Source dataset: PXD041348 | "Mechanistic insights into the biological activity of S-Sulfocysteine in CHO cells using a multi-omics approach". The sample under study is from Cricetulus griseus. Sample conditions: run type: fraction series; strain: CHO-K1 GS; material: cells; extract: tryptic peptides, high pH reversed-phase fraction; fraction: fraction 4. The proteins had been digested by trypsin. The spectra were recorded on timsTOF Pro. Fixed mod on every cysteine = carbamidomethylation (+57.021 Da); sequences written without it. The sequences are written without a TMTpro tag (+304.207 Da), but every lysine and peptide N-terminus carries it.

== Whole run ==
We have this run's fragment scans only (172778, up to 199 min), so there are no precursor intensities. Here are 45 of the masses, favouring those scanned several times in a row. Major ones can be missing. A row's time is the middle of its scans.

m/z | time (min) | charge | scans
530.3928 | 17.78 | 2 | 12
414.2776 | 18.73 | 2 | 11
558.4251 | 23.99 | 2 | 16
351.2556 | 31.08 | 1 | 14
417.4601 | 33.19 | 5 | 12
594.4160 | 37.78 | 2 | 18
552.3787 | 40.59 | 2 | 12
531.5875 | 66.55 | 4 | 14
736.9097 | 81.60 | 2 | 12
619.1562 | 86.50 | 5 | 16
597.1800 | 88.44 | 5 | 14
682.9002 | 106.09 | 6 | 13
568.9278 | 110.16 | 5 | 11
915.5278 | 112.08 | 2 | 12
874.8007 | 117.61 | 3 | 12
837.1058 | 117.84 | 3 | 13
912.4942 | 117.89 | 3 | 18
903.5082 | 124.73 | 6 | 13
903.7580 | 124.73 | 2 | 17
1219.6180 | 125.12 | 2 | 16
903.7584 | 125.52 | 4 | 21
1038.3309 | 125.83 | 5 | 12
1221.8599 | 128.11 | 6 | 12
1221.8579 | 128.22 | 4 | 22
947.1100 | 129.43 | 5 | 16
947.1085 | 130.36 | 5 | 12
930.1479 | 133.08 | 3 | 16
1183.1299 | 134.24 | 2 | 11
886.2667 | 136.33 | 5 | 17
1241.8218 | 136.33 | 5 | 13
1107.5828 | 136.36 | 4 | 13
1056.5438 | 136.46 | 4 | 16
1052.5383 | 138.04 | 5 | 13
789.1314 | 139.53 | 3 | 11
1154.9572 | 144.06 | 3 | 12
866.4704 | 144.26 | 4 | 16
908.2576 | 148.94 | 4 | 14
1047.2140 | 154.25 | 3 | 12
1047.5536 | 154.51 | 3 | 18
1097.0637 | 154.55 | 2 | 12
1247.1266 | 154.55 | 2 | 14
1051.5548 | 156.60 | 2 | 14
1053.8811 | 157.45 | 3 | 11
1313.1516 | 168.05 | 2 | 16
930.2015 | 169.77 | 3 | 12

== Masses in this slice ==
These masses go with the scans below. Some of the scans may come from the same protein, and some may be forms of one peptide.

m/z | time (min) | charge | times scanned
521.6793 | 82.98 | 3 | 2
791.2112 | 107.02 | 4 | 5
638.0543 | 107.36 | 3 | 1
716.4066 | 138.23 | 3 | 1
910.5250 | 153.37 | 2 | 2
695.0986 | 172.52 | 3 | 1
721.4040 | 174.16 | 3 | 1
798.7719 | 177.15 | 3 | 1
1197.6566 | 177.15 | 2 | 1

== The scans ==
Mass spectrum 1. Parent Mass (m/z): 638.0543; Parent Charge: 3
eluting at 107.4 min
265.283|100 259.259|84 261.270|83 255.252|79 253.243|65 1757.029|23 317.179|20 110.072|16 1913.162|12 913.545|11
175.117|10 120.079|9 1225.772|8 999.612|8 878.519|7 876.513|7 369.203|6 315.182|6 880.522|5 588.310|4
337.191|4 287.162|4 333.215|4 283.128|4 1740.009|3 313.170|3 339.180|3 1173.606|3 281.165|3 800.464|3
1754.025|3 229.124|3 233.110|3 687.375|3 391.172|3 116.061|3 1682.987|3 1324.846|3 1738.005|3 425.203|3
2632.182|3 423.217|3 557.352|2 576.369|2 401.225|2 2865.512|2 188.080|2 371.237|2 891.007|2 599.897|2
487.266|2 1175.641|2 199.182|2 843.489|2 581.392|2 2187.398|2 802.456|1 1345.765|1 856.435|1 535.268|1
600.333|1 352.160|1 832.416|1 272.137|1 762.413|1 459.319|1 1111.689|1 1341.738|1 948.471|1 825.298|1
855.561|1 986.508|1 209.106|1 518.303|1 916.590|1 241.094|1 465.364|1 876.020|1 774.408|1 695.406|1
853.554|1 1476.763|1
Putative peptide: KFDILVTTPNR [90%]
Fragment ions: 120.079 imm F, 175.117 y1, 272.137 y2-17, 487.266 y4, 588.310 y5, 687.375 y6, 800.464 y7, 913.545 y8, 999.612 b3, 1175.641 y10, 1225.772 b5, 1324.846 b6, 1738.005 b10

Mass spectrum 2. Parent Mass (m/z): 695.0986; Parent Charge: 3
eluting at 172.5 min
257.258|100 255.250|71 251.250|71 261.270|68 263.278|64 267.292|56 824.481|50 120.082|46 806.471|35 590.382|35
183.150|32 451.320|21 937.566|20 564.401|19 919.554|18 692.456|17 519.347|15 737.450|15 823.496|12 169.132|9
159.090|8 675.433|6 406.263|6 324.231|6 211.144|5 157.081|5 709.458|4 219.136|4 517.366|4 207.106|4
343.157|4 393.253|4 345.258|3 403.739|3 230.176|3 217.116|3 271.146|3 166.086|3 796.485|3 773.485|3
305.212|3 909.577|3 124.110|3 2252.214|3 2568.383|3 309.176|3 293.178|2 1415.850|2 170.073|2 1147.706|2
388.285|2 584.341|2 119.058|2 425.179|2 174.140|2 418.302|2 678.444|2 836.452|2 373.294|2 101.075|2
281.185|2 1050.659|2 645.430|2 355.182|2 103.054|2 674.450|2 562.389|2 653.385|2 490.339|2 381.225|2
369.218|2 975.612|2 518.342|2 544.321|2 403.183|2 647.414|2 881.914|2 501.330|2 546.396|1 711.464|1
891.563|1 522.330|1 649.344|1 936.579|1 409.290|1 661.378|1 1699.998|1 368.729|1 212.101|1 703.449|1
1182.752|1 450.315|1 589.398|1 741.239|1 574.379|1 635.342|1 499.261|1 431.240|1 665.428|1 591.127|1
Putative peptide: TLAFSIPILMQLK [99%]
Fragment ions: 120.082 imm F, 305.212 intact tag, 403.739 y4-17^2+, 406.263 b1, 451.320 y1, 501.330 b2-18, 519.347 b2, 546.396 y2-18, 562.389 a3, 564.401 y2, 590.382 b3, 674.450 y3-18, 675.433 y3-17, 692.456 y3, 709.458 a4, 737.450 b4, 796.485 a5, 806.471 b5-18, 823.496 y4, 824.481 b5, 909.577 a6, 919.554 b6-18, 936.579 y5, 937.566 b6, 1147.706 b8

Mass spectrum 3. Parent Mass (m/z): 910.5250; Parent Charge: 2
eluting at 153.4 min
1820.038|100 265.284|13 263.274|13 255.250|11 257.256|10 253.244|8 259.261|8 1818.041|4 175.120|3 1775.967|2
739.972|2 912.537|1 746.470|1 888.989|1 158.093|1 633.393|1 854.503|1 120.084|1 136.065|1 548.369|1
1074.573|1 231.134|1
Putative peptide: QSLLCATLQNVLR [85%]; or none of these [15%]
Fragment ions: 158.093 y1-17, 175.120 y1, 633.393 b3, 746.470 b4, 1074.573 y9, 1820.038 p

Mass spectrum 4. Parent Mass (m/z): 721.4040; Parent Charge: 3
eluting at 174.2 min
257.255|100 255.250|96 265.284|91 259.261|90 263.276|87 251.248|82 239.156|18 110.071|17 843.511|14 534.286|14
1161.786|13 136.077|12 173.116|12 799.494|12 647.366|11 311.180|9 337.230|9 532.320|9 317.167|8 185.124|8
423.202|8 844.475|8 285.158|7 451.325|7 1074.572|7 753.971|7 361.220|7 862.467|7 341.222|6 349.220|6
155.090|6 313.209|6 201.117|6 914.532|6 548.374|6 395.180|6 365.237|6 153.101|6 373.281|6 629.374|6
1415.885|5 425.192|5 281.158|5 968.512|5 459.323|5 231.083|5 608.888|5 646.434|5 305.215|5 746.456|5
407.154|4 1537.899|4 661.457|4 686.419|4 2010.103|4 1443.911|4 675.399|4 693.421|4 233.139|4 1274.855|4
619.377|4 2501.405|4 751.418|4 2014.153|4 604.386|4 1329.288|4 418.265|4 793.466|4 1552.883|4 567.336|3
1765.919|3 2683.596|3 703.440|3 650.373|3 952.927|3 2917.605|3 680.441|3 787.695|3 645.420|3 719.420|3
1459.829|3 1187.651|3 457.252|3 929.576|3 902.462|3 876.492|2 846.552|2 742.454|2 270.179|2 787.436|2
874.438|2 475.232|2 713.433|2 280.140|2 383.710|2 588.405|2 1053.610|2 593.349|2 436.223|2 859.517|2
Putative peptide: NDLQSLLCATLQNVLR [80%]; or none of these [20%]
Fragment ions: 305.215 intact tag, 534.286 b2, 619.377 a3, 629.374 y5, 647.366 b3, 742.454 y6, 843.511 y7, 862.467 b5, 914.532 y8, 1074.572 y9, 1187.651 y10

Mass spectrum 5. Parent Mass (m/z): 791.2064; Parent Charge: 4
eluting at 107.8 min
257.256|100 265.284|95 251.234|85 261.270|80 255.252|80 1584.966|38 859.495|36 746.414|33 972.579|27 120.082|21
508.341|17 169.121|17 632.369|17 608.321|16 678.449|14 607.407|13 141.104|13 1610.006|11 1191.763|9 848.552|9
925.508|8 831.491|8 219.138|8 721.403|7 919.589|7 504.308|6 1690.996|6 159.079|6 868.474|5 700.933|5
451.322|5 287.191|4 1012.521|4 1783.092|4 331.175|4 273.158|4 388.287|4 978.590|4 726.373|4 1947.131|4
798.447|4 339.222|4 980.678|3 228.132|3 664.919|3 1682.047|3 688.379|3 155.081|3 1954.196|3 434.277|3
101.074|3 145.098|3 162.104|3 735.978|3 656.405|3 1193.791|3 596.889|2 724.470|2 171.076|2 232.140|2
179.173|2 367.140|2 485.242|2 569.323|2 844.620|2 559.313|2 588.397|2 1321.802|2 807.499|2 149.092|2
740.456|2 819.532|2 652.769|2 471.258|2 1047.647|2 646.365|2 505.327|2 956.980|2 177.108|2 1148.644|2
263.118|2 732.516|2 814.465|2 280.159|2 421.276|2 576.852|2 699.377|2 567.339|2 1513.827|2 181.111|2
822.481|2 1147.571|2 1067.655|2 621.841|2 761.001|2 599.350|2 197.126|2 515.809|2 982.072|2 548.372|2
Putative peptide: TSDIFGSPVTATAPLAHPNKPK [90%]
Fragment ions: 120.082 imm F, 451.322 y1, 548.372 y2, 608.321 b3, 656.405 y6-17^2+, 664.919 y6^2+, 721.403 b4, 814.465 y18^3+, 868.474 b5, 925.508 b6, 980.678 y3, 1012.521 b7, 1191.763 y5, 1610.006 y9, 1954.196 y13

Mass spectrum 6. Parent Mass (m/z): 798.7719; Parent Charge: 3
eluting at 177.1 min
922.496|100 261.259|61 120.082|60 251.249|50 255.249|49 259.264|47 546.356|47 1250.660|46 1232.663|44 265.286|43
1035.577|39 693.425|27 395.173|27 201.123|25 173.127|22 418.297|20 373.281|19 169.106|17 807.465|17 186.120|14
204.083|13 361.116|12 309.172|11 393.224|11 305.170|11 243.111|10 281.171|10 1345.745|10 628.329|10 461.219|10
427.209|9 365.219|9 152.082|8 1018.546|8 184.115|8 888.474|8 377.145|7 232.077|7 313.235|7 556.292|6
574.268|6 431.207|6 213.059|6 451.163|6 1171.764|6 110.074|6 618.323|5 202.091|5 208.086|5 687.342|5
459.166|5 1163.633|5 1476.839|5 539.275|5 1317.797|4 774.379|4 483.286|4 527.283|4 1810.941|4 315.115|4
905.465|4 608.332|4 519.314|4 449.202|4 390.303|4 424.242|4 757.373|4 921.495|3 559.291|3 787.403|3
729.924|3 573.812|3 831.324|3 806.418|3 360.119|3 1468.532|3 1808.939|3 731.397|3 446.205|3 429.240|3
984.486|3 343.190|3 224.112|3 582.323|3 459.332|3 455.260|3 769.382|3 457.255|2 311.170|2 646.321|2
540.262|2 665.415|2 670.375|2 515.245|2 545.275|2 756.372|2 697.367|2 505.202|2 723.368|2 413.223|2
Putative peptide: IQFNDLQSLLCATLQNVL [99%]
Fragment ions: 120.082 imm F, 377.145 internal-FND, 390.303 a1, 418.297 b1, 446.205 internal-LCAT, 455.260 y4-18, 505.202 internal-QFND, 546.356 b2, 670.375 y6-17, 693.425 b3, 807.465 b4, 905.465 b5-17, 922.496 b5, 1018.546 b6-17, 1035.577 b6, 1163.633 b7, 1232.663 b8-18, 1250.660 b8, 1345.745 b9-18, 1476.839 b10, 1808.939 b13

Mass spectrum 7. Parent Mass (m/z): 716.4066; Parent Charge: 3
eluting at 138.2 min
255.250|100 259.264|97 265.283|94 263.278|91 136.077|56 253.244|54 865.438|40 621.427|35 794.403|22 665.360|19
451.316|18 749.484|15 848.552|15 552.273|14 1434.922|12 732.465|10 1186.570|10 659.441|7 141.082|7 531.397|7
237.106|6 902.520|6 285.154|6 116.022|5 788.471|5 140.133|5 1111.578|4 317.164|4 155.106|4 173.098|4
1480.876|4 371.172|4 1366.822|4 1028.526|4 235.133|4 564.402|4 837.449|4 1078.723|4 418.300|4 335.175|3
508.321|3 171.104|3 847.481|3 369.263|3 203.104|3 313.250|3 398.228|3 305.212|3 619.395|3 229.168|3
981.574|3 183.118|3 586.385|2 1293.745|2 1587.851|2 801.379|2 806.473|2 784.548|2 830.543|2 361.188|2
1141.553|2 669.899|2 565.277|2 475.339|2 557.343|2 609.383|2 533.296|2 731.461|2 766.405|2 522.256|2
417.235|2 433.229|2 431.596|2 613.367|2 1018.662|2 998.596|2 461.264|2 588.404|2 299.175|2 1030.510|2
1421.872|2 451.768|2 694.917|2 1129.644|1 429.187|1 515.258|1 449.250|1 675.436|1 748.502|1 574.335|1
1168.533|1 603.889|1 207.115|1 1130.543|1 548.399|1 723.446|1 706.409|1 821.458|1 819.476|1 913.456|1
Putative peptide: SCLEAYTGIVQGLK [99%]
Fragment ions: 136.077 imm Y, 285.154 internal-VQG, 305.212 intact tag, 451.316 y1, 552.273 b2, 564.402 y2, 621.427 y3, 665.360 b3, 732.465 y4-17, 749.484 y4, 766.405 a4, 794.403 b4, 837.449 a5, 848.552 y5, 865.438 b5, 1018.662 y7, 1186.570 b8

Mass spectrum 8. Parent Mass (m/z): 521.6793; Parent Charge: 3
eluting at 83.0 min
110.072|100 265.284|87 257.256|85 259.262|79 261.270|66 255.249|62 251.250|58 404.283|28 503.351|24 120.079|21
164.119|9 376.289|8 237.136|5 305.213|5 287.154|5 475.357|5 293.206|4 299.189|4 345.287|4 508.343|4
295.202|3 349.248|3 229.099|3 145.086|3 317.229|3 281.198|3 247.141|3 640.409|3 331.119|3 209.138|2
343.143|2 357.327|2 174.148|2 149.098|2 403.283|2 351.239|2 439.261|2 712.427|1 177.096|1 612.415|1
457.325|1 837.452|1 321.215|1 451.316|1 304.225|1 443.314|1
Putative peptide: unidentified

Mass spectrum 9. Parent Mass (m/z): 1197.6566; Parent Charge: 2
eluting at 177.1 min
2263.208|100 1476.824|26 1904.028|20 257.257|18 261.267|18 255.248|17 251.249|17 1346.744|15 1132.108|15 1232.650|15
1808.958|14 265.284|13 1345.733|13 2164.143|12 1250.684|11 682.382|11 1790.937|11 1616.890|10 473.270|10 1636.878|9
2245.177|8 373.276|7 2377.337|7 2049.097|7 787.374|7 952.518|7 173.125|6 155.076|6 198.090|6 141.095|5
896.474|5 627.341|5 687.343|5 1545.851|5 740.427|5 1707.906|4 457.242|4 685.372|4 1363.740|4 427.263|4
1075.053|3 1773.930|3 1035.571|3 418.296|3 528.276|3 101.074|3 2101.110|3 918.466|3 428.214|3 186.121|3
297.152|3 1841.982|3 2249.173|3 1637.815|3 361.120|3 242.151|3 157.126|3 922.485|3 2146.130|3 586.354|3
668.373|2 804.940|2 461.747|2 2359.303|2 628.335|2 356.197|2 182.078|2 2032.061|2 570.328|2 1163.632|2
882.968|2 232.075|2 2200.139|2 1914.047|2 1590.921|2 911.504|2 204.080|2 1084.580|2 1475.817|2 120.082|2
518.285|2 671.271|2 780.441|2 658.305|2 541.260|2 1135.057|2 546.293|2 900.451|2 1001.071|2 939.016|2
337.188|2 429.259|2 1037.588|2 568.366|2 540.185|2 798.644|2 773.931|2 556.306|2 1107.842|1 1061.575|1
Same neutral mass as scan 6, in a different charge state and at about the same time. Recurring here: scan 6's b1, b5, b6, b7, b8, b10 and b13.
Putative peptide: IQFNDLQSLLCATLQNVL [99%]
Fragment ions: 120.082 imm F, 204.080 internal-CA-28, 232.075 internal-CA, 242.151 internal-LQ, 418.296 b1, 457.242 internal-TLQN, 473.270 y4, 586.354 y5, 740.427 y7-18, 900.451 y8-18, 918.466 y8, 922.485 b5, 1035.571 b6, 1163.632 b7, 1232.650 b8-18, 1250.684 b8, 1345.733 b9-18, 1346.744 b9-17, 1363.740 b9, 1476.824 b10, 1636.878 b11, 1707.906 b12, 1790.937 b13-18, 1808.958 b13, 1904.028 b14-18, 2032.061 b15-18, 2146.130 b16-18, 2164.143 b16, 2245.177 b17-18, 2263.208 b17

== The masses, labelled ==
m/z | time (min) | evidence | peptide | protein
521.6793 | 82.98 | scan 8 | not assigned | -
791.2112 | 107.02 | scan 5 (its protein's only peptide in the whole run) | TSDIFGSPVTATAPLAHPNKPK | Jpt2 (rests on one peptide)
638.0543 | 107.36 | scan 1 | KFDILVTTPNR | Ddx52
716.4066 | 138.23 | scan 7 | SCLEAYTGIVQGLK | Importin subunit beta-1 (A0A061HXH9)
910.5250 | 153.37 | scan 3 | QSLLCATLQNVLR | Importin subunit beta-1 (A0A061HXH9)
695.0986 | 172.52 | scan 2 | TLAFSIPILMQLK | Ddx52
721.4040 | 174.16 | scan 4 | NDLQSLLCATLQNVLR (uncertain) | Importin subunit beta-1 (A0A061HXH9), if the peptide is right
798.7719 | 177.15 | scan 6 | IQFNDLQSLLCATLQNVL | Importin subunit beta-1 (A0A061HXH9)
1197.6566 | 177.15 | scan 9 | IQFNDLQSLLCATLQNVL | Importin subunit beta-1 (A0A061HXH9)

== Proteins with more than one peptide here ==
- Scans 1 and 2: 2 peptides of Probable ATP-dependent RNA helicase DDX52 (Ddx52, A0A8C2QLX9). These scans cover residues 218-230 and 287-297 of its 599 residues.
- Scans 3, 6, 7 and 9: 3 peptides of Importin subunit beta-1 (H671_7g18578, A0A061HXH9). These scans cover residues 1324-1342 and 1513-1526 of its 1580 residues. Scan 4 may belong here too.